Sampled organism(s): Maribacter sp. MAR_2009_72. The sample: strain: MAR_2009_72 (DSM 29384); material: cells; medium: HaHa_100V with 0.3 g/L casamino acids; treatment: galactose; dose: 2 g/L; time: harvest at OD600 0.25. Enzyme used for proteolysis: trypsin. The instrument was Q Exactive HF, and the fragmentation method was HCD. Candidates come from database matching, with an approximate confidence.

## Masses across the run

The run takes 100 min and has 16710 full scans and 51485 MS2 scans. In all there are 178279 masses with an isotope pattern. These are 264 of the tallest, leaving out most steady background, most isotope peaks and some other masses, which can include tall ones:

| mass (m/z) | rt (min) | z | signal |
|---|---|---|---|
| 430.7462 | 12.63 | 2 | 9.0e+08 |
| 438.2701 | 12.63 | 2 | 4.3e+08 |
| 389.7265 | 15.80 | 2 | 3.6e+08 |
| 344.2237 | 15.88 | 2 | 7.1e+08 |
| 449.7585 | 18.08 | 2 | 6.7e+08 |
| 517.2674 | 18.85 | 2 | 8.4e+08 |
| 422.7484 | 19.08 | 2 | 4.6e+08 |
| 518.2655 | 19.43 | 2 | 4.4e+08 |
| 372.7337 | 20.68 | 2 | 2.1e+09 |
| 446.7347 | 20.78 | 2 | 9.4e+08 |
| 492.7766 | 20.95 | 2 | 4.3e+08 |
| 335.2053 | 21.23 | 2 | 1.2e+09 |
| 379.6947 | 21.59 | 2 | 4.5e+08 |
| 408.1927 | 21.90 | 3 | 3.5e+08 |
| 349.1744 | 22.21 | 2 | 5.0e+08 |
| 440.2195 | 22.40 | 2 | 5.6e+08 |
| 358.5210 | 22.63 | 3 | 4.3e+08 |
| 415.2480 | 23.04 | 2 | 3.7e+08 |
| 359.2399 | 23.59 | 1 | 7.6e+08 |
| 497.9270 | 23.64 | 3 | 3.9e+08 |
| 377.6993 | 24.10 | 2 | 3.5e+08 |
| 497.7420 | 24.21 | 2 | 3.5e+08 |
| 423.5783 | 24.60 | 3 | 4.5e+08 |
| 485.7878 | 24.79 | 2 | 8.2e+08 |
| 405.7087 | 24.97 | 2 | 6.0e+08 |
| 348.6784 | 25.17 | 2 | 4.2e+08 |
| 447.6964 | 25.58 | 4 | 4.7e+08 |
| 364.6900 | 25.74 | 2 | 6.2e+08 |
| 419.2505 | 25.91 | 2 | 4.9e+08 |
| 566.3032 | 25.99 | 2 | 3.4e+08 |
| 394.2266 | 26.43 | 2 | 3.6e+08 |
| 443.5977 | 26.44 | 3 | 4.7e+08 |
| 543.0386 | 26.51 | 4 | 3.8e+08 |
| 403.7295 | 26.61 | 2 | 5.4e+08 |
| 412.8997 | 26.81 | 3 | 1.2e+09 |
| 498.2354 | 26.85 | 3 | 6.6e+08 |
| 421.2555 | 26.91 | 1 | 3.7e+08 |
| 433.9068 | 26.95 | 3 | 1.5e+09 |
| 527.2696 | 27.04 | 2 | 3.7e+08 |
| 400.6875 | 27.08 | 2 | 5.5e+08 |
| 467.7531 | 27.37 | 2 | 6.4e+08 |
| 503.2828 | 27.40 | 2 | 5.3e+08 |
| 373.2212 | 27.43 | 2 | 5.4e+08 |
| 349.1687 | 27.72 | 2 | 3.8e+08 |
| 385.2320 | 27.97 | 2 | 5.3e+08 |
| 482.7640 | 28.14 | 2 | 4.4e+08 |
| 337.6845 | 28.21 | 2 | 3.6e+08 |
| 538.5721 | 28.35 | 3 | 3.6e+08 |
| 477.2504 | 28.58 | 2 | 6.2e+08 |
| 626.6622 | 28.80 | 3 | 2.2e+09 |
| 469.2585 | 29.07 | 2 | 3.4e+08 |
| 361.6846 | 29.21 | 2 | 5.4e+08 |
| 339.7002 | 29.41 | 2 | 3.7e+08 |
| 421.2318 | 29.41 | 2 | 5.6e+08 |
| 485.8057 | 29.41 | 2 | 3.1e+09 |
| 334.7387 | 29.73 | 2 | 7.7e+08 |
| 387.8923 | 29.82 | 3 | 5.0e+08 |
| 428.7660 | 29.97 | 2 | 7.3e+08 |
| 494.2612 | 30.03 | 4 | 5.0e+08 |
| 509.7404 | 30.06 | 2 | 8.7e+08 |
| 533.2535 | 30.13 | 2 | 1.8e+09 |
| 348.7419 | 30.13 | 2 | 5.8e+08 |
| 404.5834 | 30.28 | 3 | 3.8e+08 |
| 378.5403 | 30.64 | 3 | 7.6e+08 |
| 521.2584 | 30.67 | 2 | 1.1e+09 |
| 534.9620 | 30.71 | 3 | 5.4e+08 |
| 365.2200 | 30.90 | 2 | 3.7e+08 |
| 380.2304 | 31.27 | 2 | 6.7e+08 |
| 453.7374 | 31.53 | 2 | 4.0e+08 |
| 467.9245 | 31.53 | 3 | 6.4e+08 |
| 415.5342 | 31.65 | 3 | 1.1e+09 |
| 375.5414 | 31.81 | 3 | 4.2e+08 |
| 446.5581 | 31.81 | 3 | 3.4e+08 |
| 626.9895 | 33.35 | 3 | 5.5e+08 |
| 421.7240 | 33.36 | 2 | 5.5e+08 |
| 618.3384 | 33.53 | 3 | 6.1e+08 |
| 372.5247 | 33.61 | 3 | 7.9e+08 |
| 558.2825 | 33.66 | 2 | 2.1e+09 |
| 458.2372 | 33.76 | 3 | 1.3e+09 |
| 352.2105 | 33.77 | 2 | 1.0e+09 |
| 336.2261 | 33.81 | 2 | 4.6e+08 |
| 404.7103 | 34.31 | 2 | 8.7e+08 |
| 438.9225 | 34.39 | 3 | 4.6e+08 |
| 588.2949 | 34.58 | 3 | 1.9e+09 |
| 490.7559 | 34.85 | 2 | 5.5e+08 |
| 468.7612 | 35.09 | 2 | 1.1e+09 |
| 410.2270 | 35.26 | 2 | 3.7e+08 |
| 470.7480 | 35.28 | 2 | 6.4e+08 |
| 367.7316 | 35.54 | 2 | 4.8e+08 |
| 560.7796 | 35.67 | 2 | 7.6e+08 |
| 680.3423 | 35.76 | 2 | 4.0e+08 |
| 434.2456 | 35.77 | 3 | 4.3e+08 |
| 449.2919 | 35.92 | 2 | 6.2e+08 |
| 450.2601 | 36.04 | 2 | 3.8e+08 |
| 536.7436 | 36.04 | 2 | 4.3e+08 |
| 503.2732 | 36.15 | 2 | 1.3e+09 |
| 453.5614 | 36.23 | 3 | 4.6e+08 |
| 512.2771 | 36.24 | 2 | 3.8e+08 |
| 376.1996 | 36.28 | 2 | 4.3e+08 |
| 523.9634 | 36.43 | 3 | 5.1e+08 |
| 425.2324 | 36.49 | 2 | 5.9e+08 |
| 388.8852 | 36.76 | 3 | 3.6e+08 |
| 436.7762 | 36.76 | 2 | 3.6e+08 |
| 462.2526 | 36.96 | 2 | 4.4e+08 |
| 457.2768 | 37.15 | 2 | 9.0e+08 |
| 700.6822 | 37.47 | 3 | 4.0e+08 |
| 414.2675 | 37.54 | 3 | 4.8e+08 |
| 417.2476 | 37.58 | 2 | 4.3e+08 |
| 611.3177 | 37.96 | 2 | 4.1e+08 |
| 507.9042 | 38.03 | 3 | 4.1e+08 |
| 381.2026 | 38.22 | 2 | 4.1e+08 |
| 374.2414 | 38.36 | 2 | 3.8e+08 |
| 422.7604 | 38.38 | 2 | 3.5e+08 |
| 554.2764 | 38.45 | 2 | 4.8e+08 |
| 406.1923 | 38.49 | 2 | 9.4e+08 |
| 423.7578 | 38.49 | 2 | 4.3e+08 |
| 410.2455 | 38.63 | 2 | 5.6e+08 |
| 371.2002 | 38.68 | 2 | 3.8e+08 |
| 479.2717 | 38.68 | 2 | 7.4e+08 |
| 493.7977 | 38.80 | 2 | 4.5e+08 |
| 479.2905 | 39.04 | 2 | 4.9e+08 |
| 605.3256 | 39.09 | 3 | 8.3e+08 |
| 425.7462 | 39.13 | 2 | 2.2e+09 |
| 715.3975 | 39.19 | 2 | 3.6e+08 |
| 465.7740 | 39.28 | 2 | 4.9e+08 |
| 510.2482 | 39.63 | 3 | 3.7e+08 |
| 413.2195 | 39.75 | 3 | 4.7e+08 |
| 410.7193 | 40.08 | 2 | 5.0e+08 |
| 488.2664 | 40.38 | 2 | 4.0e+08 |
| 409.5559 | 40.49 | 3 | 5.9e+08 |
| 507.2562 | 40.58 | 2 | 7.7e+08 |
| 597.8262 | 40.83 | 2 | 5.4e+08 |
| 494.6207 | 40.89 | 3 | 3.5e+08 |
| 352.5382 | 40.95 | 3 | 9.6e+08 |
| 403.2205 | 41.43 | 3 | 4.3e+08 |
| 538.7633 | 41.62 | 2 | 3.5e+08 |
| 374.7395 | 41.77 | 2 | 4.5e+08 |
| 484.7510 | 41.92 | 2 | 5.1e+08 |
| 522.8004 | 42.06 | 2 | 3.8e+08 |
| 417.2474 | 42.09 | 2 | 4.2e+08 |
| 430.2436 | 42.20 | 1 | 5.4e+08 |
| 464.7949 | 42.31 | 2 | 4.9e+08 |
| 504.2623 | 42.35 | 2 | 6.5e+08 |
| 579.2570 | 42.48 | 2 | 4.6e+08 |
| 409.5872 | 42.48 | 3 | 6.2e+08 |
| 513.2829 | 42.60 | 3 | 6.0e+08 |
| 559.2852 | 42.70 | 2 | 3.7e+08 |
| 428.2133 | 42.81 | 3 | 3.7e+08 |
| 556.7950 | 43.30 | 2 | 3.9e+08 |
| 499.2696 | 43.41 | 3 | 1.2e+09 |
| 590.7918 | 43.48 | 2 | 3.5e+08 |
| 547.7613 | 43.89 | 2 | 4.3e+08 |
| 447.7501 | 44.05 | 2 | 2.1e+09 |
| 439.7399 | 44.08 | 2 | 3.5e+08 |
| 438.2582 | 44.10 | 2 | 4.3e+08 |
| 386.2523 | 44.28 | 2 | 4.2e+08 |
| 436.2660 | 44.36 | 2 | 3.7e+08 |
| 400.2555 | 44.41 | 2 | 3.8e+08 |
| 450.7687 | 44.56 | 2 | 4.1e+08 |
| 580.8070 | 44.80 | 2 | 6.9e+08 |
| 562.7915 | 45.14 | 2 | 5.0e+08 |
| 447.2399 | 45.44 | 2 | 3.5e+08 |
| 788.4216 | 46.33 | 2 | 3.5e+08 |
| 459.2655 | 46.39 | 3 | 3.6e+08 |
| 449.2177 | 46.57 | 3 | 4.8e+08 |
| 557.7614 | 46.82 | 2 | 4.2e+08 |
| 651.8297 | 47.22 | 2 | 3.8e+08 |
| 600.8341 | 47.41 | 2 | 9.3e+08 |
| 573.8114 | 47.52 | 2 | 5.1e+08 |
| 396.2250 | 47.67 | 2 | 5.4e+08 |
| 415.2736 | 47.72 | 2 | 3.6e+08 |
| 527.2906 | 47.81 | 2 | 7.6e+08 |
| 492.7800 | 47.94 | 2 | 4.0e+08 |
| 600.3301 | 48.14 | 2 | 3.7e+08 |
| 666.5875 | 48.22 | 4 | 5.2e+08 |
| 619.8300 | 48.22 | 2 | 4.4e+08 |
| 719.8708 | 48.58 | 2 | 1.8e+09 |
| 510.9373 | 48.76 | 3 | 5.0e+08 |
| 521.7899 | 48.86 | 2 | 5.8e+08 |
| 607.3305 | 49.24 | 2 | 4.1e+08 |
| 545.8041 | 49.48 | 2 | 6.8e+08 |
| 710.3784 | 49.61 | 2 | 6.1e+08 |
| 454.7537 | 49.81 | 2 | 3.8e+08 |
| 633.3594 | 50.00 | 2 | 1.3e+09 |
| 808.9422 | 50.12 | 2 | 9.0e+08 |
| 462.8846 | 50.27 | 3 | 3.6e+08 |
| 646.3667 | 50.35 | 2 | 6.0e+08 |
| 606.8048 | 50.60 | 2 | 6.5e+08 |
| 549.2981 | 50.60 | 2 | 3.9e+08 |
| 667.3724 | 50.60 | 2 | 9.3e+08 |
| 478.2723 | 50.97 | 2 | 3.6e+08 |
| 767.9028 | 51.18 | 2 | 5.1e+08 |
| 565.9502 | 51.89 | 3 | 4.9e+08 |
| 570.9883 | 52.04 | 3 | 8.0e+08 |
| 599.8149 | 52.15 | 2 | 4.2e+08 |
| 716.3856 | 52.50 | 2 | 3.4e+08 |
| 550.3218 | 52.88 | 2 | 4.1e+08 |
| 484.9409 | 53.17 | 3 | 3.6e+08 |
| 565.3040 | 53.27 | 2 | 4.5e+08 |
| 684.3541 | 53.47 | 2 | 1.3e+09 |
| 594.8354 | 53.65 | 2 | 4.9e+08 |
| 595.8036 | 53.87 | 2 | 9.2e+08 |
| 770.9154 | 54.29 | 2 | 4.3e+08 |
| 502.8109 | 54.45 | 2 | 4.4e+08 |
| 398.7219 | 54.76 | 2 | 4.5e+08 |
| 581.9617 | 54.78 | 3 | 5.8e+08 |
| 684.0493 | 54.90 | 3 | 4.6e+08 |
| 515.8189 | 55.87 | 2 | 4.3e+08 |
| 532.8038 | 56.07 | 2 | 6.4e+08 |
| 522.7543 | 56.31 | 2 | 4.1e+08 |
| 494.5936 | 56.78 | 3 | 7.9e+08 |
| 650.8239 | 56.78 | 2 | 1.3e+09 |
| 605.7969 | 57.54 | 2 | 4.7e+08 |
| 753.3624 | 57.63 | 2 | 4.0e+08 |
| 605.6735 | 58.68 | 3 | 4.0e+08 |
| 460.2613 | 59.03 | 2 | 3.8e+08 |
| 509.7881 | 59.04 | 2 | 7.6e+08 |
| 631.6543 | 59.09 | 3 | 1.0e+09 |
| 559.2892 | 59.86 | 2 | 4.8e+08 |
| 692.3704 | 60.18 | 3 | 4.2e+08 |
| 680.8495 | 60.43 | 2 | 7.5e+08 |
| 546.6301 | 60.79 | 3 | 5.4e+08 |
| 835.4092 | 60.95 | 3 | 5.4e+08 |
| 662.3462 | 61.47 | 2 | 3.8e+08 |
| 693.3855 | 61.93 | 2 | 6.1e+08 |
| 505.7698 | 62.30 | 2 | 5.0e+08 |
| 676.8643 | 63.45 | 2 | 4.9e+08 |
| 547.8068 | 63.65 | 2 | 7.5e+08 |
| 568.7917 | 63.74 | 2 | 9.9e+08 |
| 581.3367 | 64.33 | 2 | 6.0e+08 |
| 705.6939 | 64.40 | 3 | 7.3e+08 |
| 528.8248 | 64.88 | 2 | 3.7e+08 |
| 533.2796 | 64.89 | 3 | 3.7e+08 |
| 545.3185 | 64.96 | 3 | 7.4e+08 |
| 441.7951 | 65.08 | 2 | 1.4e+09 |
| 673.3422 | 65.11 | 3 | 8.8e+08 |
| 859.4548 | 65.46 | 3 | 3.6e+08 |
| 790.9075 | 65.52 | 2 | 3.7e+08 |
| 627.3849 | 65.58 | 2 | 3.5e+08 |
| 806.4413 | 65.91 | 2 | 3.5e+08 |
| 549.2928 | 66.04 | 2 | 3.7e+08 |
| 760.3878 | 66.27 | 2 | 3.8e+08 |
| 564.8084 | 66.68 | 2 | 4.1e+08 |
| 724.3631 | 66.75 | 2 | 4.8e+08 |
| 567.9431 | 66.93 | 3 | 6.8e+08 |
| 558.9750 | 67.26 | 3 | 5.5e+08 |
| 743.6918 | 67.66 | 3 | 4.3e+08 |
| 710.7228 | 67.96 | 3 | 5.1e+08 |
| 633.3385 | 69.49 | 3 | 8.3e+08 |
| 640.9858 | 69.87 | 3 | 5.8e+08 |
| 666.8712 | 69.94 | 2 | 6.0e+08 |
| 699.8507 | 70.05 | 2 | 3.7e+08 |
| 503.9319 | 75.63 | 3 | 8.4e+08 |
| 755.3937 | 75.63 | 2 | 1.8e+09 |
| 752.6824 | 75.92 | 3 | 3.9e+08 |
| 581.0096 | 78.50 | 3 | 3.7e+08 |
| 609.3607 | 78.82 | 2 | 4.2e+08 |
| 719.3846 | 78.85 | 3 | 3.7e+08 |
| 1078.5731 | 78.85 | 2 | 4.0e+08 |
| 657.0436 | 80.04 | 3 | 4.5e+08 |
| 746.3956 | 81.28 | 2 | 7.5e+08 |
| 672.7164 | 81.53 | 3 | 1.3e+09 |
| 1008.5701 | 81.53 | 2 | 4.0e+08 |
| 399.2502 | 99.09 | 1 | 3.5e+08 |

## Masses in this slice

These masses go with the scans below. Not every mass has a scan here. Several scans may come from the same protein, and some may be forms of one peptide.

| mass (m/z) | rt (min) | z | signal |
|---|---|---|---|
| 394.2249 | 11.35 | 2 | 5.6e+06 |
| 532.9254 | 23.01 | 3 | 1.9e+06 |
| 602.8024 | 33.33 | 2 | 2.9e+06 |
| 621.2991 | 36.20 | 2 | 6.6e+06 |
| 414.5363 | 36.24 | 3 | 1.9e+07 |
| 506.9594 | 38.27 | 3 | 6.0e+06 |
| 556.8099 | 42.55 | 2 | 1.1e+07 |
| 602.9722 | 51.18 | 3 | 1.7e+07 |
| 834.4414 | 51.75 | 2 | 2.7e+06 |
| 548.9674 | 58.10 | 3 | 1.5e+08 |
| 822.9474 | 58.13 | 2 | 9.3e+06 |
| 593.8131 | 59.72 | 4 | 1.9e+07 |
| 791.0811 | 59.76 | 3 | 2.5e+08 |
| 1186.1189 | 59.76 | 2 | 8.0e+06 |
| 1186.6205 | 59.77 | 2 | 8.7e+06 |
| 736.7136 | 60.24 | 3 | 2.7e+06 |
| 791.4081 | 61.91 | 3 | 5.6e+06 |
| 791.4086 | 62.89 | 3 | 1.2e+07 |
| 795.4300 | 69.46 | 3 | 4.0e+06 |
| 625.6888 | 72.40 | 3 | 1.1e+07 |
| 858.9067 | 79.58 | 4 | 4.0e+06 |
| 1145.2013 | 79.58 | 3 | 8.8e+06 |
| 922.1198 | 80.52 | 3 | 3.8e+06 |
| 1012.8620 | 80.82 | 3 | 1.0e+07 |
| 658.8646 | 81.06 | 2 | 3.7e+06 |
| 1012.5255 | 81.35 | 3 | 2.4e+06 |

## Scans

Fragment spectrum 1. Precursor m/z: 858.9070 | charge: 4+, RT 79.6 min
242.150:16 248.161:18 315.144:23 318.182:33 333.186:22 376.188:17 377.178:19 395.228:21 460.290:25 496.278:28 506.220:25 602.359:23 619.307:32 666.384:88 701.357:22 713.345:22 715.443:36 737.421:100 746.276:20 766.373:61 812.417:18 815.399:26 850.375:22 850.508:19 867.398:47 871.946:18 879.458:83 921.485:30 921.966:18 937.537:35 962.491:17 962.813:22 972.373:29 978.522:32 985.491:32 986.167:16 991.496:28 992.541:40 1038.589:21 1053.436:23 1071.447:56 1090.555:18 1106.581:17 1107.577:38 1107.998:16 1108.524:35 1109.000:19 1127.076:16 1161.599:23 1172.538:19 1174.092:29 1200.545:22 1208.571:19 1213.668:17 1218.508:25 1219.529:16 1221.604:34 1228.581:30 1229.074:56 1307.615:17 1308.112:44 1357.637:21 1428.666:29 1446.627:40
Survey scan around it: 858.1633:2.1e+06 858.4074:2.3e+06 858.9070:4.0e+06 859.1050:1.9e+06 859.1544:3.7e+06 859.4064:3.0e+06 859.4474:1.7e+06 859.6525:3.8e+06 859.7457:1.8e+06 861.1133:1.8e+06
Plausible peptides:
1. EKDDEEPEVFLDPNTFSEDGTTSLAGLTFTK: 0.90
Peak labels:
- y2 +TK, 248.161
- y3 +F, 395.228
- y4 +T, 496.278
- y6 +GL, 666.384
- y7 +A, 737.421
- y8 +L, 850.508
- y9 +S, 937.537
- y10 +T, 1038.589
- b6, 746.276
- b8 +PE, 972.373
- b9 +V, 1071.447
- b10 +F, 1218.508
- b12 +LD, 1446.627
- y19-NH3^2, 985.491
- b9-H2O, 1053.436
- LAG internal, 242.150
- EVF internal, 376.188
- PEVFLD internal, 701.357

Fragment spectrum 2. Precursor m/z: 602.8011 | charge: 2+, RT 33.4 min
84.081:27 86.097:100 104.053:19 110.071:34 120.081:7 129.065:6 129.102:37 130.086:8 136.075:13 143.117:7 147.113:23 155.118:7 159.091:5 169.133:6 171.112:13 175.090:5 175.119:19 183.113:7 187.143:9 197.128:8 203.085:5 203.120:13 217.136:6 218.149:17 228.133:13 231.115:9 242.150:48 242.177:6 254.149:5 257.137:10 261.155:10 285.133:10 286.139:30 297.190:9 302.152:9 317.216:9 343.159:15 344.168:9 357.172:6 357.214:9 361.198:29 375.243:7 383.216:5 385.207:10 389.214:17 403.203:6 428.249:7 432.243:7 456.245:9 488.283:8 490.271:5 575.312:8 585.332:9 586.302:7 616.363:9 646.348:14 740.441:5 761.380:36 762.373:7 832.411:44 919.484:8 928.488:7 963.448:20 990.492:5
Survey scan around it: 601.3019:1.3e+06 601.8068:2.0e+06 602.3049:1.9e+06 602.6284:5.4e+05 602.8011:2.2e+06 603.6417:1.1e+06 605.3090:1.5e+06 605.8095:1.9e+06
Plausible peptides:
1. AGLMADASVGGQK: 0.99
Peak labels:
- y1 +K, 147.113
- y4 +GGQ, 389.214
- y5 +V, 488.283
- y6 +S, 575.312
- y7 +A, 646.348
- y8 +D, 761.380
- y9 +A, 832.411
- y10 +M, 963.448
- b2 +AG, 129.065
- b3 +L, 242.150
- y1-H2O, 129.102
- y1-NH3, 130.086
- GLM internal, 302.152
- imm(K-NH3), 84.081
- imm(L/I), 86.097
- imm(M), 104.053

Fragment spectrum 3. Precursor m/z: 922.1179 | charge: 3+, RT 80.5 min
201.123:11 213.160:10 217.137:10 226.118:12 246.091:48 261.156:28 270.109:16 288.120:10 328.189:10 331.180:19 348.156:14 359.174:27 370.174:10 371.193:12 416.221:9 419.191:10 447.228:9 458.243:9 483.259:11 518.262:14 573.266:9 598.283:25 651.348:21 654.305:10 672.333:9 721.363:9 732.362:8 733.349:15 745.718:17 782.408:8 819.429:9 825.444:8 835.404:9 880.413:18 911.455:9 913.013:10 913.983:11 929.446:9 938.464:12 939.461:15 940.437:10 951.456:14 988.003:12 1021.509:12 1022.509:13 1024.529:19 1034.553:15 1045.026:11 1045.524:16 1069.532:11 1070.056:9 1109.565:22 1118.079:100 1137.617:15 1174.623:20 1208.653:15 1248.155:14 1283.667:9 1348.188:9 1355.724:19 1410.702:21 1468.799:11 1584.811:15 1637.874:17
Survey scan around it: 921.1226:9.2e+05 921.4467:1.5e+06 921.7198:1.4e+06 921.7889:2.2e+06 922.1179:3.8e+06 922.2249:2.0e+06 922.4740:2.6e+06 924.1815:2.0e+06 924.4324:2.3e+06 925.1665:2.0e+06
Plausible peptides:
1. GTEMN[+0.9840]YGALTEQLFAILEKEYNTK: 0.75
2. GTEMNYGALTEQLFAILEKEYNTK via the M+1 peak: 0.15
Peak labels under the best match:
- y5, 654.305
- y6 +K, 782.408
- y7 +E, 911.455
- y8 +L, 1024.529
- y9 +I, 1137.617
- y10 +A, 1208.653
- y11 +F, 1355.724
- y12 +L, 1468.799
- y15^2 +TEQ, 913.983
- y18^2 +GAL, 1034.553
- b3 +GTE, 288.120
- y7-H2O^2, 447.228
- b3-H2O, 270.109

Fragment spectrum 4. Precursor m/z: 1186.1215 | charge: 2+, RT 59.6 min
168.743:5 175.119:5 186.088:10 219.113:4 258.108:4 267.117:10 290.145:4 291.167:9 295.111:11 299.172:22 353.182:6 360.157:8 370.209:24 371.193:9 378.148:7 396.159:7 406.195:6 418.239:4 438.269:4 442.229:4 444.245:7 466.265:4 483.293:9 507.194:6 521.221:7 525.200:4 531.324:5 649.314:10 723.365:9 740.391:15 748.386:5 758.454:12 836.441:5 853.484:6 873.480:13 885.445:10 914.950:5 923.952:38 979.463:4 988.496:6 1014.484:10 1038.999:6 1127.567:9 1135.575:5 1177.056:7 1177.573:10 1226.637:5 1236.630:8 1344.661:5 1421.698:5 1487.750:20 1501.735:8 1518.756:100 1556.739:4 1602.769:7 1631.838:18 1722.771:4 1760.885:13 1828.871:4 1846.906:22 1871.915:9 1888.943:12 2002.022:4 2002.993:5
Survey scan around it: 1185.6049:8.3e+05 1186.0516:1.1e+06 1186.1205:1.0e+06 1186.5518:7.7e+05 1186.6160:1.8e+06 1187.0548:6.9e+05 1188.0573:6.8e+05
Plausible peptides:
1. ANIAIQELPNATFDDQVLKDR: 0.99
Peak labels:
- y1 +R, 175.119
- y2 +D, 290.145
- y3 +K, 418.239
- y4 +L, 531.324
- y6 +QV, 758.454
- y7 +D, 873.480
- y9 +FD, 1135.575
- y10 +T, 1236.630
- y12 +NA, 1421.698
- y13 +P, 1518.756
- y14 +L, 1631.838
- y15 +E, 1760.885
- y16 +Q, 1888.943
- y17 +I, 2002.022
- b2 +AN, 186.088
- b3 +I, 299.172
- b4 +A, 370.209
- b5 +I, 483.293
- b7 +QE, 740.391
- b8 +L, 853.484
- y13-NH3, 1501.735
- y16-NH3, 1871.915
- b4-NH3, 353.182
- b5-NH3, 466.265
- b7-NH3, 723.365
- QE internal, 258.108
- IQE internal, 371.193
- AIQE internal, 442.229

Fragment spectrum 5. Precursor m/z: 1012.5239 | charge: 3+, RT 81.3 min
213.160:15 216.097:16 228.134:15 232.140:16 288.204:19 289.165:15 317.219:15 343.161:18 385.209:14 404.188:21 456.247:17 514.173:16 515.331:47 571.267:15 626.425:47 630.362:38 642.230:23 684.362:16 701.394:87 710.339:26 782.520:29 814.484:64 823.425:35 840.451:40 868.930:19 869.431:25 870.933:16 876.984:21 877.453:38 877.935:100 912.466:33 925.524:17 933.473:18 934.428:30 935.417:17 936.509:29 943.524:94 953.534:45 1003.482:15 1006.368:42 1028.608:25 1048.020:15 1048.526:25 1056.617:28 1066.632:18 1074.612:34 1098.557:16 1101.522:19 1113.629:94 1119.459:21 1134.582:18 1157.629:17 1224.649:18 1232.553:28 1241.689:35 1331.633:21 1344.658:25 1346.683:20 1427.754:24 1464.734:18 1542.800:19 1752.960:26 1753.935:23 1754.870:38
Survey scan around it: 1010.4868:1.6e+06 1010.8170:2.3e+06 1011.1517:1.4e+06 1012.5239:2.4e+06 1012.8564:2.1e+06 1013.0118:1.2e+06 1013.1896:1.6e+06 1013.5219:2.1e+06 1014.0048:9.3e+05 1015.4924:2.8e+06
Plausible peptides:
1. LGVDIDNLIISQPDN[+0.9840]GEQGLEIADNLIR: 0.90
Peak labels:
- y2 +IR, 288.204
- y4 +NL, 515.331
- y5 +D, 630.362
- y6 +A, 701.394
- y7 +I, 814.484
- y8 +E, 943.524
- y9 +L, 1056.617
- y10 +G, 1113.629
- y11 +Q, 1241.689
- y13 +GE, 1427.754
- y16 +PDN[+0.9840], 1754.870
- y16^2, 877.935
- y20^2, 1098.557
- b4, 385.209
- b8, 840.451
- b9 +I, 953.534
- y6-NH3, 684.362
- y8-H2O, 925.524
- y11-NH3, 1224.649
- y16-H2O^2, 868.930
- y16-NH3^2, 869.431
- b7-NH3, 710.339
- b8-NH3, 823.425
- b9-NH3, 936.509
- SQ internal, 216.097
- NL internal, 228.134
- IDN internal, 343.161
- IDNL internal, 456.247

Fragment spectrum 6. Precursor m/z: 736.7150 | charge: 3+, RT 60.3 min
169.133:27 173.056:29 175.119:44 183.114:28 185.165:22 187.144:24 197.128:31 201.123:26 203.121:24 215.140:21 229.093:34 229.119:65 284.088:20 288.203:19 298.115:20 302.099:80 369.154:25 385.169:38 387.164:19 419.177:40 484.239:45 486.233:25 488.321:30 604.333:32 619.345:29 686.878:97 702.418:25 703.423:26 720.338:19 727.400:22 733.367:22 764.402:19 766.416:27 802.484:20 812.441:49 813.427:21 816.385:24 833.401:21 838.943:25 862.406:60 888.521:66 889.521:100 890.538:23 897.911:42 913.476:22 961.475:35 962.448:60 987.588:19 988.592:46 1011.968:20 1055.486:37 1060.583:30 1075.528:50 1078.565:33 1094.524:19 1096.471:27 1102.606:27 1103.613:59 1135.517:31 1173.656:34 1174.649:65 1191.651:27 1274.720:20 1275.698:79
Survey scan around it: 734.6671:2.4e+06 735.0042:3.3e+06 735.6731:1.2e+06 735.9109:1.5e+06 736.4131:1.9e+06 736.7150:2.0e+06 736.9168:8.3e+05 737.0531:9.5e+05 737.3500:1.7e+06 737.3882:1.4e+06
Plausible peptides:
1. NNSAVIGRPPENISNLIN[+0.9840]GEV: 0.90
Peak labels:
- y4, 419.177
- b2 +NN, 229.093
- b4 +SA, 387.164
- b5 +V, 486.233
- b8 +IGR, 812.441
- b16^2, 838.943
- y2-H2O, 229.119
- b3-H2O, 298.115
- b4-H2O, 369.154

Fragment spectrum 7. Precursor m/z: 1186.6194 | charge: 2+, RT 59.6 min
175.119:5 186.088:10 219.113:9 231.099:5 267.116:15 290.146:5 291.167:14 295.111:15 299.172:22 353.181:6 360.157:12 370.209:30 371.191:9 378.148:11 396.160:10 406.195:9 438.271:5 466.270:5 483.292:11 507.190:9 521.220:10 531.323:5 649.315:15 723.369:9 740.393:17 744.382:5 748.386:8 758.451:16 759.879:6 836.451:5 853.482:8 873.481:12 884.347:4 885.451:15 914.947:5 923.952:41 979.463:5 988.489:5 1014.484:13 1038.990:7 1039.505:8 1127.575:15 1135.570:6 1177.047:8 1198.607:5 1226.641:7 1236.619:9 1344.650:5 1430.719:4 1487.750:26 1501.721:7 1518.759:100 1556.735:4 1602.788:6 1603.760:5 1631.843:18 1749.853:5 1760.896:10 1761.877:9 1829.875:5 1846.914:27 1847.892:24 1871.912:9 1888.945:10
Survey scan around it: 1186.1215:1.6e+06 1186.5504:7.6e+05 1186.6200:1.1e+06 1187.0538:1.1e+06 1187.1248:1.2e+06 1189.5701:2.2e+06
Plausible peptides:
1. ANIAIQELPNATFDDQVLKDR via the M+1 peak: 0.98
Peak labels:
- y1 +R, 175.119
- y2 +D, 290.146
- y4 +LK, 531.323
- y6 +QV, 758.451
- y7 +D, 873.481
- y9 +FD, 1135.570
- y10 +T, 1236.619
- y13 +PNA, 1518.759
- y13^2, 759.879
- y14 +L, 1631.843
- y15 +E, 1760.896
- y16 +Q, 1888.945
- b2 +AN, 186.088
- b3 +I, 299.172
- b4 +A, 370.209
- b5 +I, 483.292
- b7 +QE, 740.393
- b8 +L, 853.482
- y13-NH3, 1501.721
- y16-NH3, 1871.912
- b4-NH3, 353.181
- b5-NH3, 466.270
- b7-NH3, 723.369
- b8-NH3, 836.451
- IQE internal, 371.191

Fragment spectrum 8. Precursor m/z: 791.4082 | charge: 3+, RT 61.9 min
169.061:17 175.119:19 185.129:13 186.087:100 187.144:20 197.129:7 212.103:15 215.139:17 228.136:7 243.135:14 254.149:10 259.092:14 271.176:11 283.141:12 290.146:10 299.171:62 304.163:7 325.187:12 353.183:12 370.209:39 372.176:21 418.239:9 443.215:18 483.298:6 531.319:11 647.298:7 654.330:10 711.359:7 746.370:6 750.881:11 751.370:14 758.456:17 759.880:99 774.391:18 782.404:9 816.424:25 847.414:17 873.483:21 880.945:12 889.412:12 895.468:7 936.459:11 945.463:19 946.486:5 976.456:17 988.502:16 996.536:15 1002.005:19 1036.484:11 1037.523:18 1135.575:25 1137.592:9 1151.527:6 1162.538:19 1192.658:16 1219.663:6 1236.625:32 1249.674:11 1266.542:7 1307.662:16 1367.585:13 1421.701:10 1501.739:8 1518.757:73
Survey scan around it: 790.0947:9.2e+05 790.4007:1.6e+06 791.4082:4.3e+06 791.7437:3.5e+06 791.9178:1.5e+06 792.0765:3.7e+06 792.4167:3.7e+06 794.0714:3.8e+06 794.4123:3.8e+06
Compared with scan 4, the neutral mass is about 0.97 Da heavier. The peaks in common include that scan's y3, y4, y6, y7, y9, y10, y12 and y13.
Plausible peptides:
1. ANIAIQ[+0.9840]ELPNATFDDQVLKDR: 0.90
Peak labels:
- y1 +R, 175.119
- y2 +D, 290.146
- y3 +K, 418.239
- y4 +L, 531.319
- y6 +QV, 758.456
- y7 +D, 873.483
- y8 +D, 988.502
- y9 +F, 1135.575
- y10 +T, 1236.625
- y11 +A, 1307.662
- y11^2, 654.330
- y12 +N, 1421.701
- y12^2, 711.359
- y13 +P, 1518.757
- y13^2, 759.880
- y14^2 +L, 816.424
- y15^2 +E, 880.945
- y16^2 +Q[+0.9840], 945.463
- y17^2 +I, 1002.005
- y18^2 +A, 1037.523
- b2 +AN, 186.087
- b3 +I, 299.171
- b4 +A, 370.209
- b5 +I, 483.298
- y13-NH3, 1501.739
- y13-H2O^2, 750.881
- y13-NH3^2, 751.370
- y16-H2O^2, 936.459
- b2-NH3, 169.061
- b4-NH3, 353.183
- a3, 271.176
- IA internal, 185.129
- PN internal, 212.103
- IQ[+0.9840]-CO internal, 215.139
- NI internal, 228.136
- IQ[+0.9840] internal, 243.135
- Q[+0.9840]E internal, 259.092
- PNA internal, 283.141
- LPN internal, 325.187
- IQ[+0.9840]E internal, 372.176
- AIQ[+0.9840]E internal, 443.215

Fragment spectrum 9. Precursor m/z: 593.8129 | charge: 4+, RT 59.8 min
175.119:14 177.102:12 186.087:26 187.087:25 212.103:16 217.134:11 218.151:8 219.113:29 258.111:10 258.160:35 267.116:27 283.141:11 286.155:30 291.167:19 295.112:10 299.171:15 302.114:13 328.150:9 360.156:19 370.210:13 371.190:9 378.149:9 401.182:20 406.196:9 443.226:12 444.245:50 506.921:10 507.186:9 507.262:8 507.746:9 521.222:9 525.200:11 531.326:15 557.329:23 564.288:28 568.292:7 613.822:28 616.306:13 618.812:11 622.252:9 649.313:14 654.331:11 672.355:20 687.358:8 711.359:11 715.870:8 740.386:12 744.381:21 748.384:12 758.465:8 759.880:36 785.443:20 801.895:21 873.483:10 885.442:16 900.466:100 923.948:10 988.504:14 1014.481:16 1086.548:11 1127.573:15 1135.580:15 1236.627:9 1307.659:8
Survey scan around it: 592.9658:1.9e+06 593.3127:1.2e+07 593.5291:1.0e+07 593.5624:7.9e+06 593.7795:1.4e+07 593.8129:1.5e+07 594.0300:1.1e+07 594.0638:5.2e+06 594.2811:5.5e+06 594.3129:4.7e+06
Plausible peptides:
1. ANIAIQELPNATFDDQVLKDR via the M+1 peak: 0.99
Peak labels:
- y1 +R, 175.119
- y4 +LKD, 531.326
- y6 +QV, 758.465
- y7 +D, 873.483
- y8 +D, 988.504
- y9 +F, 1135.580
- y9^2, 568.292
- y10 +T, 1236.627
- y10^2, 618.812
- y11 +A, 1307.659
- y11^2, 654.331
- y12^2 +N, 711.359
- y13^2 +P, 759.880
- y13^3, 506.921
- b2 +AN, 186.087
- b3 +I, 299.171
- b4 +A, 370.210
- b7 +IQE, 740.386
- PNA internal, 283.141
- IQE internal, 371.190

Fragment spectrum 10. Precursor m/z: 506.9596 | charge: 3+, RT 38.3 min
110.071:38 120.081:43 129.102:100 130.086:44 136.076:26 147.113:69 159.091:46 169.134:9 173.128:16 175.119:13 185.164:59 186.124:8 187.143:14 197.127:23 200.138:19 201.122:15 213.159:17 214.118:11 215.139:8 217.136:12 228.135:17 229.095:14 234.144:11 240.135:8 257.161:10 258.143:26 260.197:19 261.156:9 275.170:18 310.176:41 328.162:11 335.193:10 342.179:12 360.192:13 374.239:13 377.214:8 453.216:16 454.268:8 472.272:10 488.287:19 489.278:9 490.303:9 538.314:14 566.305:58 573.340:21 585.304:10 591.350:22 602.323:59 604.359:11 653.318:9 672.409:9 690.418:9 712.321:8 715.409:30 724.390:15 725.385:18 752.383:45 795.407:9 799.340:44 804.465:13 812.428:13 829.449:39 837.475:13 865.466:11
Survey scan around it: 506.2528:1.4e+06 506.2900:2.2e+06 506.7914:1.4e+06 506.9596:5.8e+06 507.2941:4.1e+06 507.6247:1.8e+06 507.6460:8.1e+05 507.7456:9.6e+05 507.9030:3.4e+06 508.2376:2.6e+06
Plausible peptides:
1. FKTLTVNLNNVQK: 0.99
Peak labels:
- y1 +K, 147.113
- y2 +Q, 275.170
- y3 +V, 374.239
- y4 +N, 488.287
- y5 +N, 602.323
- y6 +L, 715.409
- y7 +N, 829.449
- b3 +FKT, 377.214
- b4 +L, 490.303
- b5 +T, 591.350
- b6 +V, 690.418
- b7 +N, 804.465
- y1-H2O, 129.102
- y1-NH3, 130.086
- y2-H2O, 257.161
- y2-NH3, 258.143
- y5-NH3, 585.304
- y7-NH3, 812.428
- b3-NH3, 360.192
- b5-H2O, 573.340
- b6-H2O, 672.409
- NNV internal, 328.162
- NLN internal, 342.179
- imm(F), 120.081

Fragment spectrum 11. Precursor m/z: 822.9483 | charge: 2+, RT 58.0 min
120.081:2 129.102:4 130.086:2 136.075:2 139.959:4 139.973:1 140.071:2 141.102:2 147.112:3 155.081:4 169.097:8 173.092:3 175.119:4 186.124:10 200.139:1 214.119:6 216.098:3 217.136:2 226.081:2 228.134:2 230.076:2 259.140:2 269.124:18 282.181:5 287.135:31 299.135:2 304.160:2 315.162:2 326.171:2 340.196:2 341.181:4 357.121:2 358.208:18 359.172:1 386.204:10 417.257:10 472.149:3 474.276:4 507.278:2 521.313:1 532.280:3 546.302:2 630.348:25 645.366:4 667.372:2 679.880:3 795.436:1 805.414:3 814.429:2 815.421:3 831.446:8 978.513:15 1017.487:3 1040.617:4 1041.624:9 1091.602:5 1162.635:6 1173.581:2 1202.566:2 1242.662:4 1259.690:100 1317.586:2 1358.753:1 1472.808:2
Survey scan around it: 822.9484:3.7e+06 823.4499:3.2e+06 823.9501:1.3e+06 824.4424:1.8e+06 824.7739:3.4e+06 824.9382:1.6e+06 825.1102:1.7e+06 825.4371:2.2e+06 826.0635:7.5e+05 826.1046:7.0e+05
Plausible peptides:
1. ATNVPAIFWLDKNR: 0.99
Peak labels:
- y1 +R, 175.119
- y3 +KN, 417.257
- y4 +D, 532.280
- y5 +L, 645.366
- y6 +W, 831.446
- y7 +F, 978.513
- y8 +I, 1091.602
- y8^2, 546.302
- y9 +A, 1162.635
- y10 +P, 1259.690
- y10^2, 630.348
- y11 +V, 1358.753
- y11^2, 679.880
- y12 +N, 1472.808
- b2 +AT, 173.092
- b3 +N, 287.135
- b4 +V, 386.204
- b7 +PAI, 667.372
- y10-NH3, 1242.662
- b2-H2O, 155.081
- b3-H2O, 269.124
- a3, 259.140
- a4, 358.208
- prec-NH3^2, 814.429
- PA-CO internal, 141.102
- PA internal, 169.097
- NV-CO internal, 186.124
- NV internal, 214.119
- TN internal, 216.098
- PAI internal, 282.181
- imm(F), 120.081

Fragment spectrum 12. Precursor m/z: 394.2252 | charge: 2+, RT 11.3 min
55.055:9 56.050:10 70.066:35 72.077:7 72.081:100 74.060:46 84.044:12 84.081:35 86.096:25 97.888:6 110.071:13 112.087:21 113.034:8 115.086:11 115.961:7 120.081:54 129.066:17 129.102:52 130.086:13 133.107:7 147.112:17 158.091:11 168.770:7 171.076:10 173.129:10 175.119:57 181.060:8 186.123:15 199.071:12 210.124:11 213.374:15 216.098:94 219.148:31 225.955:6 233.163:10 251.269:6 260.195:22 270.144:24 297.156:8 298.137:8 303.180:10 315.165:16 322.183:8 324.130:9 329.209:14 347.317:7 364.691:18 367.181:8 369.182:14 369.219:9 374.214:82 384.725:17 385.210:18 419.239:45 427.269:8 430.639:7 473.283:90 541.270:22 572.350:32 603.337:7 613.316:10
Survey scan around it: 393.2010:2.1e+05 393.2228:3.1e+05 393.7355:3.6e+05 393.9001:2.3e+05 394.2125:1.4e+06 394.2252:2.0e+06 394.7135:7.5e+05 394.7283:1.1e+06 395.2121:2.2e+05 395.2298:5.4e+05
Plausible peptides:
1. TNVVAQR: 0.99
Peak labels:
- y1 +R, 175.119
- y2 +Q, 303.180
- y3 +A, 374.214
- y4 +V, 473.283
- y5 +V, 572.350
- b2 +TN, 216.098
- b3 +V, 315.165
- y1-NH3, 158.091
- b2-NH3, 199.071
- b3-H2O, 297.156
- b3-NH3, 298.137
- a1, 74.060
- imm(V), 72.081
- imm(Q-NH3), 84.044
- imm(R-NH3), 112.087

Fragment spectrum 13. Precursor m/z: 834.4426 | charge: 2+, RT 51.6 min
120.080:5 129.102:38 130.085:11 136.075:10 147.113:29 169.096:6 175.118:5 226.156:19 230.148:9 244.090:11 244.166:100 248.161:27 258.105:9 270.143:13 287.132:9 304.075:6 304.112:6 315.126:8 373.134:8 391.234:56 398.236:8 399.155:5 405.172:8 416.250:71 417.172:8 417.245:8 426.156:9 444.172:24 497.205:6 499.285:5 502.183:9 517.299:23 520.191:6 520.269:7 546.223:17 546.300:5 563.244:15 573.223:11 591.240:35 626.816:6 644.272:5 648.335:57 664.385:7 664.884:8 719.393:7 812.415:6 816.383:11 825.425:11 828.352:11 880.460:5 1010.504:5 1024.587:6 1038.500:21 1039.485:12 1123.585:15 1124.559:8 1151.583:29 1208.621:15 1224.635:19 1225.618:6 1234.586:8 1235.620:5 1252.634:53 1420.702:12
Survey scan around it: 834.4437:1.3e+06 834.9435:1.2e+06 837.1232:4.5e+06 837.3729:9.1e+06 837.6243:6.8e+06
Plausible peptides:
1. END[-18.0106]RFPSPIITPATK: 0.55
2. E[-18.0106]NDRFPSPIITPATK: 0.30
Peak labels under the best match:
- y1 +K, 147.113
- y2 +T, 248.161
- y4 +PA, 416.250
- y5 +T, 517.299
- y10, 1024.587
- y12^2 +RF, 664.385
- b2 +EN, 244.090
- b4 +D[-18.0106]R, 497.205
- b5 +F, 644.272
- b7 +PS, 828.352
- b9 +PI, 1038.500
- b10 +I, 1151.583
- b11 +T, 1252.634
- b11^2, 626.816
- b13 +PA, 1420.702
- y1-H2O, 129.102
- y1-NH3, 130.085
- y2-H2O, 230.148
- y4-H2O, 398.236
- y5-H2O, 499.285
- b11-NH3, 1235.620
- a9, 1010.504
- a10, 1123.585
- a11, 1224.635
- prec-H2O^2, 825.425
- TPA internal, 270.143
- imm(F), 120.080
- y12^2 M+1, 664.884

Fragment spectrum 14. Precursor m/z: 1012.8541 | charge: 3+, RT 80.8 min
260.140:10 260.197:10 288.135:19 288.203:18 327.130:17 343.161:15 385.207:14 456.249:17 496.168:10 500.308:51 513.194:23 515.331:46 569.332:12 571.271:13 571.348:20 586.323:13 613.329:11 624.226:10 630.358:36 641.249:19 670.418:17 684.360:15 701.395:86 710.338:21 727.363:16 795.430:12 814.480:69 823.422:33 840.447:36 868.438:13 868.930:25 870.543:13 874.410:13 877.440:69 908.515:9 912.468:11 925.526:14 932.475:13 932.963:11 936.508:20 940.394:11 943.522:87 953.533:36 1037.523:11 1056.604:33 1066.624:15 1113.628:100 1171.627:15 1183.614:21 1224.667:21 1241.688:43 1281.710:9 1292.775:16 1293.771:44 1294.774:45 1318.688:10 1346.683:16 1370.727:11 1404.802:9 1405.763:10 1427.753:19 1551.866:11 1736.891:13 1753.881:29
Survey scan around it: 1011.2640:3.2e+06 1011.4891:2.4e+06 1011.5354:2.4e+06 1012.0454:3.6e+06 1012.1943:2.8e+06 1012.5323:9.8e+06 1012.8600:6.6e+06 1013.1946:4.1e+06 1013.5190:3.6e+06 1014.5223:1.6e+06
Plausible peptides:
1. LGVDIDNLIISQPDNGEQGLEIADNLIR via the M+2 peak: 0.75
2. LGVDIDNLIISQ[+0.9840]PDNGEQGLEIADNLIR via the M+1 peak: 0.15
Peak labels under the best match:
- y2 +IR, 288.203
- y4 +NL, 515.331
- y5 +D, 630.358
- y6 +A, 701.395
- y7 +I, 814.480
- y8 +E, 943.522
- y9 +L, 1056.604
- y10 +G, 1113.628
- y11 +Q, 1241.688
- y12 +E, 1370.727
- y13 +G, 1427.753
- y16 +PDN, 1753.881
- y16^2, 877.440
- b4, 385.207
- b7 +IDN, 727.363
- b8 +L, 840.447
- b9 +I, 953.533
- b10 +I, 1066.624
- b12 +SQ, 1281.710
- y11-NH3, 1224.667
- y16-H2O^2, 868.438
- y16-NH3^2, 868.930
- y17-NH3^2, 932.963
- b7-NH3, 710.338
- b8-NH3, 823.422
- b9-NH3, 936.508
- PDN internal, 327.130
- IDN internal, 343.161
- IDNL internal, 456.249
- PDNGE internal, 513.194
- PDNGEQ internal, 641.249

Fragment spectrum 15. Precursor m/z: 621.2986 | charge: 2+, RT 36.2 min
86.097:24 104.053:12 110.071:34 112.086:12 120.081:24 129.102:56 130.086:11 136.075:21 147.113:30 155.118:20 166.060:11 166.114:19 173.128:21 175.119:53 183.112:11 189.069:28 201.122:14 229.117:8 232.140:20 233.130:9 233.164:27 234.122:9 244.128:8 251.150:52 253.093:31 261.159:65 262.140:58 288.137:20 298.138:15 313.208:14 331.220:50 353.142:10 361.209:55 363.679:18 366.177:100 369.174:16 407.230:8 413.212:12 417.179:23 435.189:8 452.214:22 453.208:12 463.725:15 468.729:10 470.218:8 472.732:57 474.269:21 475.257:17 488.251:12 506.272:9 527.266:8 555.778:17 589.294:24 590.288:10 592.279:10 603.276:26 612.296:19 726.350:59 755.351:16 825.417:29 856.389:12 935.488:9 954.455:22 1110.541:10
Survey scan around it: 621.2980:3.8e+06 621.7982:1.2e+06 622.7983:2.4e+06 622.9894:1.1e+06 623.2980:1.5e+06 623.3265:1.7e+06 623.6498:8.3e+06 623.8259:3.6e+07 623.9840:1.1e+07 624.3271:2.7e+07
Plausible peptides:
1. MGVEVHDLEGR: 0.99
Peak labels:
- y1 +R, 175.119
- y2 +G, 232.140
- y4 +LE, 474.269
- y5 +D, 589.294
- y6 +H, 726.350
- y6^2, 363.679
- y7 +V, 825.417
- y7^2, 413.212
- y8 +E, 954.455
- y9^2 +V, 527.266
- y10 +G, 1110.541
- y10^2, 555.778
- b2 +MG, 189.069
- b3 +V, 288.137
- b4 +E, 417.179
- y8-H2O^2, 468.729
- prec-H2O^2, 612.296
- EVH internal, 366.177
- imm(L/I), 86.097
- imm(M), 104.053
- imm(H), 110.071
- imm(R-NH3), 112.086

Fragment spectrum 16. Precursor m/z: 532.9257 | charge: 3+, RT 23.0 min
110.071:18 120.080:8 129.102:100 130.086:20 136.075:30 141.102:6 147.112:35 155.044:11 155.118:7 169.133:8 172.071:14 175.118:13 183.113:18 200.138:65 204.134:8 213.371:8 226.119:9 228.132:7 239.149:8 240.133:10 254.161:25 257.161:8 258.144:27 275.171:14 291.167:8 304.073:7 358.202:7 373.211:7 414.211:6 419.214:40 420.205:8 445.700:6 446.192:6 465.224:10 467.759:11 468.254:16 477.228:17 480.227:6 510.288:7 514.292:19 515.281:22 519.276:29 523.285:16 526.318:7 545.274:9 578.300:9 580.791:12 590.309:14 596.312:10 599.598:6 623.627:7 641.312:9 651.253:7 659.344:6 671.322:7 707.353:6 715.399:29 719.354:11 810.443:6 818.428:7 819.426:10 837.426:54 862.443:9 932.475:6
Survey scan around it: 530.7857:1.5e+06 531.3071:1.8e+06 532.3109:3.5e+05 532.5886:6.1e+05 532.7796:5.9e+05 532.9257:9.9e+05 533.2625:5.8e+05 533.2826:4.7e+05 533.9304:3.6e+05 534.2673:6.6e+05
Plausible peptides:
1. GNYTASATDPVDKEK via the M+1 peak: 0.90
Peak labels:
- y1 +K, 147.112
- y4 +DKE, 519.276
- y6 +PV, 715.399
- y6^2, 358.202
- y10^2, 545.274
- y11^2 +A, 580.791
- b2 +GN, 172.071
- y1-H2O, 129.102
- y1-NH3, 130.086
- y2-H2O, 258.144
- b2-NH3, 155.044
- imm(Y), 136.075

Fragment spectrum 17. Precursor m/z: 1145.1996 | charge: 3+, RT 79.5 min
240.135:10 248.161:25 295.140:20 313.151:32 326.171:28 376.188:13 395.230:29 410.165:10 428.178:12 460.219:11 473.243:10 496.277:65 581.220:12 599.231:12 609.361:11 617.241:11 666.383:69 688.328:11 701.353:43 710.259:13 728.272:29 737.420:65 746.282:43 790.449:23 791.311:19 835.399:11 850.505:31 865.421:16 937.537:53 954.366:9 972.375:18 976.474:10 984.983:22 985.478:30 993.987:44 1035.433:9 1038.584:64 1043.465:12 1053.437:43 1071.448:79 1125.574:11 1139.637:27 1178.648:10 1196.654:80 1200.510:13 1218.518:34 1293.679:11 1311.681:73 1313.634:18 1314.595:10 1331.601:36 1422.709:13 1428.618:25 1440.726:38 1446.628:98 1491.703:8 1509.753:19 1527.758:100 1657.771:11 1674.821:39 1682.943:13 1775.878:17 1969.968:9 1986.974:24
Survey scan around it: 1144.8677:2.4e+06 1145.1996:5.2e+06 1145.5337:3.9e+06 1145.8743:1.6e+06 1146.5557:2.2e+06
Plausible peptides:
1. EKDDEEPEVFLDPNTFSEDGTTSLAGLTFTK via the M+1 peak: 0.99
Peak labels:
- y2 +TK, 248.161
- y3 +F, 395.230
- y4 +T, 496.277
- y5 +L, 609.361
- y6 +G, 666.383
- y7 +A, 737.420
- y8 +L, 850.505
- y9 +S, 937.537
- y10 +T, 1038.584
- y11 +T, 1139.637
- y12 +G, 1196.654
- y13 +D, 1311.681
- y14 +E, 1440.726
- y15 +S, 1527.758
- y16 +F, 1674.821
- y17 +T, 1775.878
- y19 +PN, 1986.974
- y19^2, 993.987
- b5, 617.241
- b6 +E, 746.282
- b8 +PE, 972.375
- b9 +V, 1071.448
- b10 +F, 1218.518
- b11 +L, 1331.601
- b12 +D, 1446.628
- y12-H2O, 1178.648
- y13-H2O, 1293.679
- y14-H2O, 1422.709
- y15-H2O, 1509.753
- y19-H2O^2, 984.983
- y19-NH3^2, 985.478
- b2-H2O, 240.135
- b5-H2O, 599.231
- b6-H2O, 728.272
- b8-H2O, 954.366
- b9-H2O, 1053.437
- b10-H2O, 1200.510
- b12-H2O, 1428.618
- PNT-H2O internal, 295.140
- PNT internal, 313.151
- PEV internal, 326.171
- EVF internal, 376.188
- DPNT internal, 428.178
- PNTF internal, 460.219
- PEVF internal, 473.243
- PEVFLD internal, 701.353

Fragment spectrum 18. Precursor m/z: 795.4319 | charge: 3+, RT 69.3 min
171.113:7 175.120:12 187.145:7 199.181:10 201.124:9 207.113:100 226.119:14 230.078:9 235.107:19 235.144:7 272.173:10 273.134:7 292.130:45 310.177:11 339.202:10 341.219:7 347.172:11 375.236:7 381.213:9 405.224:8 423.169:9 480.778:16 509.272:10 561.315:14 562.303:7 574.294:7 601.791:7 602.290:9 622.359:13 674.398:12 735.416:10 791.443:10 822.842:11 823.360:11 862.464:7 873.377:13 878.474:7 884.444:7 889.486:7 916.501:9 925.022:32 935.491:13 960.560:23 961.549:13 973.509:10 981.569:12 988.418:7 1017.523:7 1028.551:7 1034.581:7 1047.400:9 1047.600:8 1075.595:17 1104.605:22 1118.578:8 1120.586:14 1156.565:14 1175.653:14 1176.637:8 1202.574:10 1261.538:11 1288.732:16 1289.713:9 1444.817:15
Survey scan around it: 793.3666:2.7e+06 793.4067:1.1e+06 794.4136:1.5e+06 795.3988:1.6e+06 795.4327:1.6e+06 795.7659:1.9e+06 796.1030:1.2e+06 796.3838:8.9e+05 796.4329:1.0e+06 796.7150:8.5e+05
Plausible peptides:
1. SFGMLPGLHGVLAGSPQLLQAYK: 0.99
Peak labels:
- y2 +YK, 310.177
- y3 +A, 381.213
- y4 +Q, 509.272
- y5 +L, 622.359
- y8 +PQL, 960.560
- y8^2, 480.778
- y9 +S, 1047.600
- y10 +G, 1104.605
- y11 +A, 1175.653
- y12 +L, 1288.732
- y14 +GV, 1444.817
- y15^2 +H, 791.443
- y18^2 +PGL, 925.022
- y19^2 +L, 981.569
- y21^2 +GM, 1075.595
- b2 +SF, 235.107
- b3 +G, 292.130
- b4 +M, 423.169
- y18-NH3^2, 916.501
- a2, 207.113
- GL internal, 171.113
- PQ internal, 226.119
- PQL internal, 339.202
- GVLA internal, 341.219
- PGLH internal, 405.224
- PGLHGV internal, 561.315

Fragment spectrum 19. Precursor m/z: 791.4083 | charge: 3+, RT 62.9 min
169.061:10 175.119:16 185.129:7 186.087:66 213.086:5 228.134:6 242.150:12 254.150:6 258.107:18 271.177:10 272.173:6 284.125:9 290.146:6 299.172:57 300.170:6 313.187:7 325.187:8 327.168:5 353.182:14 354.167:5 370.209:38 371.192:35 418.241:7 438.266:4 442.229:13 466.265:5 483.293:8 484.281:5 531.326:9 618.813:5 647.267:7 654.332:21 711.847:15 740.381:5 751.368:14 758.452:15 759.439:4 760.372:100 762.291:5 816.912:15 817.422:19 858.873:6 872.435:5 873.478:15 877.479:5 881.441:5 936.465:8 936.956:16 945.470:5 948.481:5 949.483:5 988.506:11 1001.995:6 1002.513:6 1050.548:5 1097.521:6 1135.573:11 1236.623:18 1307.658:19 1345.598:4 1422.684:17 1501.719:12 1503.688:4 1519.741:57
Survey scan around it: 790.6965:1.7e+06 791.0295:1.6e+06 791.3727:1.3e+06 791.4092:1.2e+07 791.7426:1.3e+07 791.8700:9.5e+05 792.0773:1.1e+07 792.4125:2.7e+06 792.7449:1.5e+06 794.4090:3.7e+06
The same precursor as scan 8. A modification may sit on another residue here, which would move the fragments between the two sites. Shared peaks include scan 8's y6, y7, y8, y9, y10, y11, y11^2 and y16^2.
Plausible peptides:
1. ANIAIQELPN[+0.9840]ATFDDQVLKDR: 0.99
Peak labels:
- y1 +R, 175.119
- y2 +D, 290.146
- y3 +K, 418.241
- y4 +L, 531.326
- y6 +QV, 758.452
- y7 +D, 873.478
- y8 +D, 988.506
- y9 +F, 1135.573
- y10 +T, 1236.623
- y10^2, 618.813
- y11 +A, 1307.658
- y11^2, 654.332
- y12 +N[+0.9840], 1422.684
- y12^2, 711.847
- y13 +P, 1519.741
- y13^2, 760.372
- y14^2 +L, 816.912
- y15^2 +E, 881.441
- y16^2 +Q, 945.470
- b2 +AN, 186.087
- b3 +I, 299.172
- b4 +A, 370.209
- b5 +I, 483.293
- y13-H2O, 1501.719
- y13-H2O^2, 751.368
- y15-H2O^2, 872.435
- y16-H2O^2, 936.465
- y16-NH3^2, 936.956
- b2-NH3, 169.061
- b4-NH3, 353.182
- b5-NH3, 466.265
- a3, 271.177
- IA internal, 185.129
- PN[+0.9840] internal, 213.086
- NI internal, 228.134
- IQ internal, 242.150
- QE internal, 258.107
- PN[+0.9840]A internal, 284.125
- AIQ internal, 313.187
- IQE internal, 371.192
- AIQE internal, 442.229
- PN[+0.9840]ATFD internal, 647.267

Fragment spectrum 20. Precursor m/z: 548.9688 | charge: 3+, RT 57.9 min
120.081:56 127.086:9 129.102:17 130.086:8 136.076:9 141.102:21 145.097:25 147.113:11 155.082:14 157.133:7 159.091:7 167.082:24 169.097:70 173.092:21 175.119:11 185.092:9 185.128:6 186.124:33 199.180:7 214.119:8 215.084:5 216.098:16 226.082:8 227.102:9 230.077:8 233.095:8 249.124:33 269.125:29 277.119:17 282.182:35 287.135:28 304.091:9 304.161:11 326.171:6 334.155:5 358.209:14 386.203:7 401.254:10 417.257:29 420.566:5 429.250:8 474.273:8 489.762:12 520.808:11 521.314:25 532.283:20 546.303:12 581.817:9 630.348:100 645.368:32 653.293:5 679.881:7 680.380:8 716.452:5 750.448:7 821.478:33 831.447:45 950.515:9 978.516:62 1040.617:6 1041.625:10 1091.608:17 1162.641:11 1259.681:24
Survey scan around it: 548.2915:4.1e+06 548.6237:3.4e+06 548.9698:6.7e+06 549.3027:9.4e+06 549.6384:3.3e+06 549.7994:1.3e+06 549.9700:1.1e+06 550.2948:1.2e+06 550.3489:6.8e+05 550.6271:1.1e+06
The same neutral mass as scan 11, in a different charge state and at about the same time. The peaks in common include scan 11's y6, y7, y8, y8^2, y9, y10, y10^2 and y11^2.
Plausible peptides:
1. ATNVPAIFWLDKNR: 0.99
Peak labels:
- y1 +R, 175.119
- y3 +KN, 417.257
- y4 +D, 532.283
- y5 +L, 645.368
- y6 +W, 831.447
- y7 +F, 978.516
- y7^2, 489.762
- y8 +I, 1091.608
- y8^2, 546.303
- y9 +A, 1162.641
- y9^2, 581.817
- y10 +P, 1259.681
- y10^2, 630.348
- y11^2 +V, 679.881
- b2 +AT, 173.092
- b3 +N, 287.135
- b4 +V, 386.203
- b2-H2O, 155.082
- b3-H2O, 269.125
- a2, 145.097
- a4, 358.209
- PA-CO internal, 141.102
- AI-CO internal, 157.133
- PA internal, 169.097
- AI internal, 185.128
- NV-CO internal, 186.124
- NV internal, 214.119
- TN internal, 216.098
- PAI internal, 282.182
- FW internal, 334.155
- PAIF internal, 429.250
- imm(F), 120.081
- imm(W), 159.091
- y11^2 M+1, 680.380

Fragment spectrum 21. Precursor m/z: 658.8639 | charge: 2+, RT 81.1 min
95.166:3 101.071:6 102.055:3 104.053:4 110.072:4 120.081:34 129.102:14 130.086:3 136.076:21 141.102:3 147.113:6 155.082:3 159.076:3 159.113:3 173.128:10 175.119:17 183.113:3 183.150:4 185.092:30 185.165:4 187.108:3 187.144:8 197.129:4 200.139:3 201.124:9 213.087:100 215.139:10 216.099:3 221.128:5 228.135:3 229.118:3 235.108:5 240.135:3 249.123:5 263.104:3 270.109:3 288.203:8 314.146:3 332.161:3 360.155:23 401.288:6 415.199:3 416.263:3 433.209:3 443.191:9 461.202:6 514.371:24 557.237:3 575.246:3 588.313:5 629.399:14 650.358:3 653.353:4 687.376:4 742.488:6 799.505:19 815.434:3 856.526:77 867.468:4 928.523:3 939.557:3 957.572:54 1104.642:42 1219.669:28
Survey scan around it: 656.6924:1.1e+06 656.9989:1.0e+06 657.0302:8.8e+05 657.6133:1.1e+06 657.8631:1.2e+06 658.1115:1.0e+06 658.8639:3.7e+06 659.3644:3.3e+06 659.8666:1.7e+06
Plausible peptides:
1. PDFTGGLDLILR: 0.99
Peak labels:
- y1 +R, 175.119
- y2 +L, 288.203
- y3 +I, 401.288
- y4 +L, 514.371
- y5 +D, 629.399
- y6 +L, 742.488
- y7 +G, 799.505
- y8 +G, 856.526
- y9 +T, 957.572
- y10 +F, 1104.642
- y11 +D, 1219.669
- b2 +PD, 213.087
- b3 +F, 360.155
- b4 +T, 461.202
- b6 +GG, 575.246
- y9-H2O, 939.557
- b4-H2O, 443.191
- b6-H2O, 557.237
- a2, 185.092
- a3, 332.161
- a4, 433.209
- prec-NH3^2, 650.358
- TG internal, 159.076
- LD-CO internal, 201.124
- TGG internal, 216.099
- FT-CO internal, 221.128
- GGL internal, 228.135
- LD internal, 229.118
- DF-CO internal, 235.108
- FT internal, 249.123
- DF internal, 263.104
- imm(F), 120.081

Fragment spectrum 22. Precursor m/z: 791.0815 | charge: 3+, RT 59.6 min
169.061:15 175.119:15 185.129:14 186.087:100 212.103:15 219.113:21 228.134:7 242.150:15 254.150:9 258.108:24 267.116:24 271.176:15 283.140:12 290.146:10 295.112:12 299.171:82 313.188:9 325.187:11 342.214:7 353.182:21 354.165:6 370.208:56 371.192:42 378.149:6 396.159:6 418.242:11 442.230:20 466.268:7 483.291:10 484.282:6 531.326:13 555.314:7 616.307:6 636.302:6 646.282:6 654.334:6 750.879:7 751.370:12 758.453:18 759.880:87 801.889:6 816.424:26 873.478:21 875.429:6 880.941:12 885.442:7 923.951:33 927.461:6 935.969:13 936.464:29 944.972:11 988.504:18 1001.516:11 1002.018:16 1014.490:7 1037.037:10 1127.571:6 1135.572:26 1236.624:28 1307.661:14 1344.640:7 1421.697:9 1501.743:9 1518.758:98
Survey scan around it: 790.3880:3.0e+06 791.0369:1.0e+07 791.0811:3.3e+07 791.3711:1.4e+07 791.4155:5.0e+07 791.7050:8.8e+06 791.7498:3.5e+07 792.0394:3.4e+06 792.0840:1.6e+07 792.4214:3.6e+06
Same neutral mass as scan 4, at another charge and at about the same time. Recurring here: that scan's y3, y4, y6, y7, y9, y10, y12 and y13.
Plausible peptides:
1. ANIAIQELPNATFDDQVLKDR: 0.99
Peak labels:
- y1 +R, 175.119
- y2 +D, 290.146
- y3 +K, 418.242
- y4 +L, 531.326
- y6 +QV, 758.453
- y7 +D, 873.478
- y8 +D, 988.504
- y9 +F, 1135.572
- y10 +T, 1236.624
- y11 +A, 1307.661
- y11^2, 654.334
- y12 +N, 1421.697
- y13 +P, 1518.758
- y13^2, 759.880
- y14^2 +L, 816.424
- y15^2 +E, 880.941
- y16^2 +Q, 944.972
- y17^2 +I, 1001.516
- y18^2 +A, 1037.037
- b2 +AN, 186.087
- b3 +I, 299.171
- b4 +A, 370.208
- b5 +I, 483.291
- y13-H2O^2, 750.879
- y13-NH3^2, 751.370
- y16-H2O^2, 935.969
- y16-NH3^2, 936.464
- b2-NH3, 169.061
- b4-NH3, 353.182
- b5-NH3, 466.268
- a3, 271.176
- a4, 342.214
- IA internal, 185.129
- PN internal, 212.103
- NI internal, 228.134
- IQ internal, 242.150
- QE internal, 258.108
- PNA internal, 283.140
- AIQ internal, 313.188
- LPN internal, 325.187
- IQE internal, 371.192
- AIQE internal, 442.230
- PNATFD internal, 646.282
- y17^2 M+1, 1002.018

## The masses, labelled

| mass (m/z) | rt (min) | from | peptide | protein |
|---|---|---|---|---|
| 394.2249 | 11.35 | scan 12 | TNVVAQR | - |
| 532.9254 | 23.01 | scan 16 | GNYTASATDPVDKEK via the M+1 peak | - |
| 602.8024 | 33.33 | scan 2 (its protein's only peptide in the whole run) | AGLMADASVGGQK | Las17-binding protein actin regulator (A0ABY0UN65) (rests on one peptide) |
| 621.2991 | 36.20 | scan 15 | MGVEVHDLEGR | - |
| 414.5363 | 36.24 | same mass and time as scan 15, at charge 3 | MGVEVHDLEGR | - |
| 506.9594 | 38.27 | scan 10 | FKTLTVNLNNVQK | - |
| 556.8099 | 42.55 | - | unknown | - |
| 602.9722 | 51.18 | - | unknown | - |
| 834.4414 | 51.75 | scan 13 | END[-18.0106]RFPSPIITPATK (site uncertain) | - |
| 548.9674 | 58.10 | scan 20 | ATNVPAIFWLDKNR | - |
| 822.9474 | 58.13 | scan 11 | ATNVPAIFWLDKNR | - |
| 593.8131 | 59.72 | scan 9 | ANIAIQELPNATFDDQVLKDR via the M+1 peak | - |
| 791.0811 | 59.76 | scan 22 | ANIAIQELPNATFDDQVLKDR | - |
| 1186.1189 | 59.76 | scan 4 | ANIAIQELPNATFDDQVLKDR | - |
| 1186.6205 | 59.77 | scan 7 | ANIAIQELPNATFDDQVLKDR via the M+1 peak | - |
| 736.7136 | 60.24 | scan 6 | NNSAVIGRPPENISNLIN[+0.9840]GEV | - |
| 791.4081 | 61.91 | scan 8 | ANIAIQ[+0.9840]ELPNATFDDQVLKDR | - |
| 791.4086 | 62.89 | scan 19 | ANIAIQELPN[+0.9840]ATFDDQVLKDR | - |
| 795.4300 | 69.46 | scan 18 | SFGMLPGLHGVLAGSPQLLQAYK | - |
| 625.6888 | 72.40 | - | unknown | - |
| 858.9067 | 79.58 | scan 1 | EKDDEEPEVFLDPNTFSEDGTTSLAGLTFTK | - |
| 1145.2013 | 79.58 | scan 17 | EKDDEEPEVFLDPNTFSEDGTTSLAGLTFTK via the M+1 peak | - |
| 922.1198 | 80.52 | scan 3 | GTEMN[+0.9840]YGALTEQLFAILEKEYNTK (uncertain) | - |
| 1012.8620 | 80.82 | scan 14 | LGVDIDNLIISQPDNGEQGLEIADNLIR via the M+2 peak (uncertain) | - |
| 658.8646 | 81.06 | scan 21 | PDFTGGLDLILR | - |
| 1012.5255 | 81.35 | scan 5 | LGVDIDNLIISQPDN[+0.9840]GEQGLEIADNLIR | - |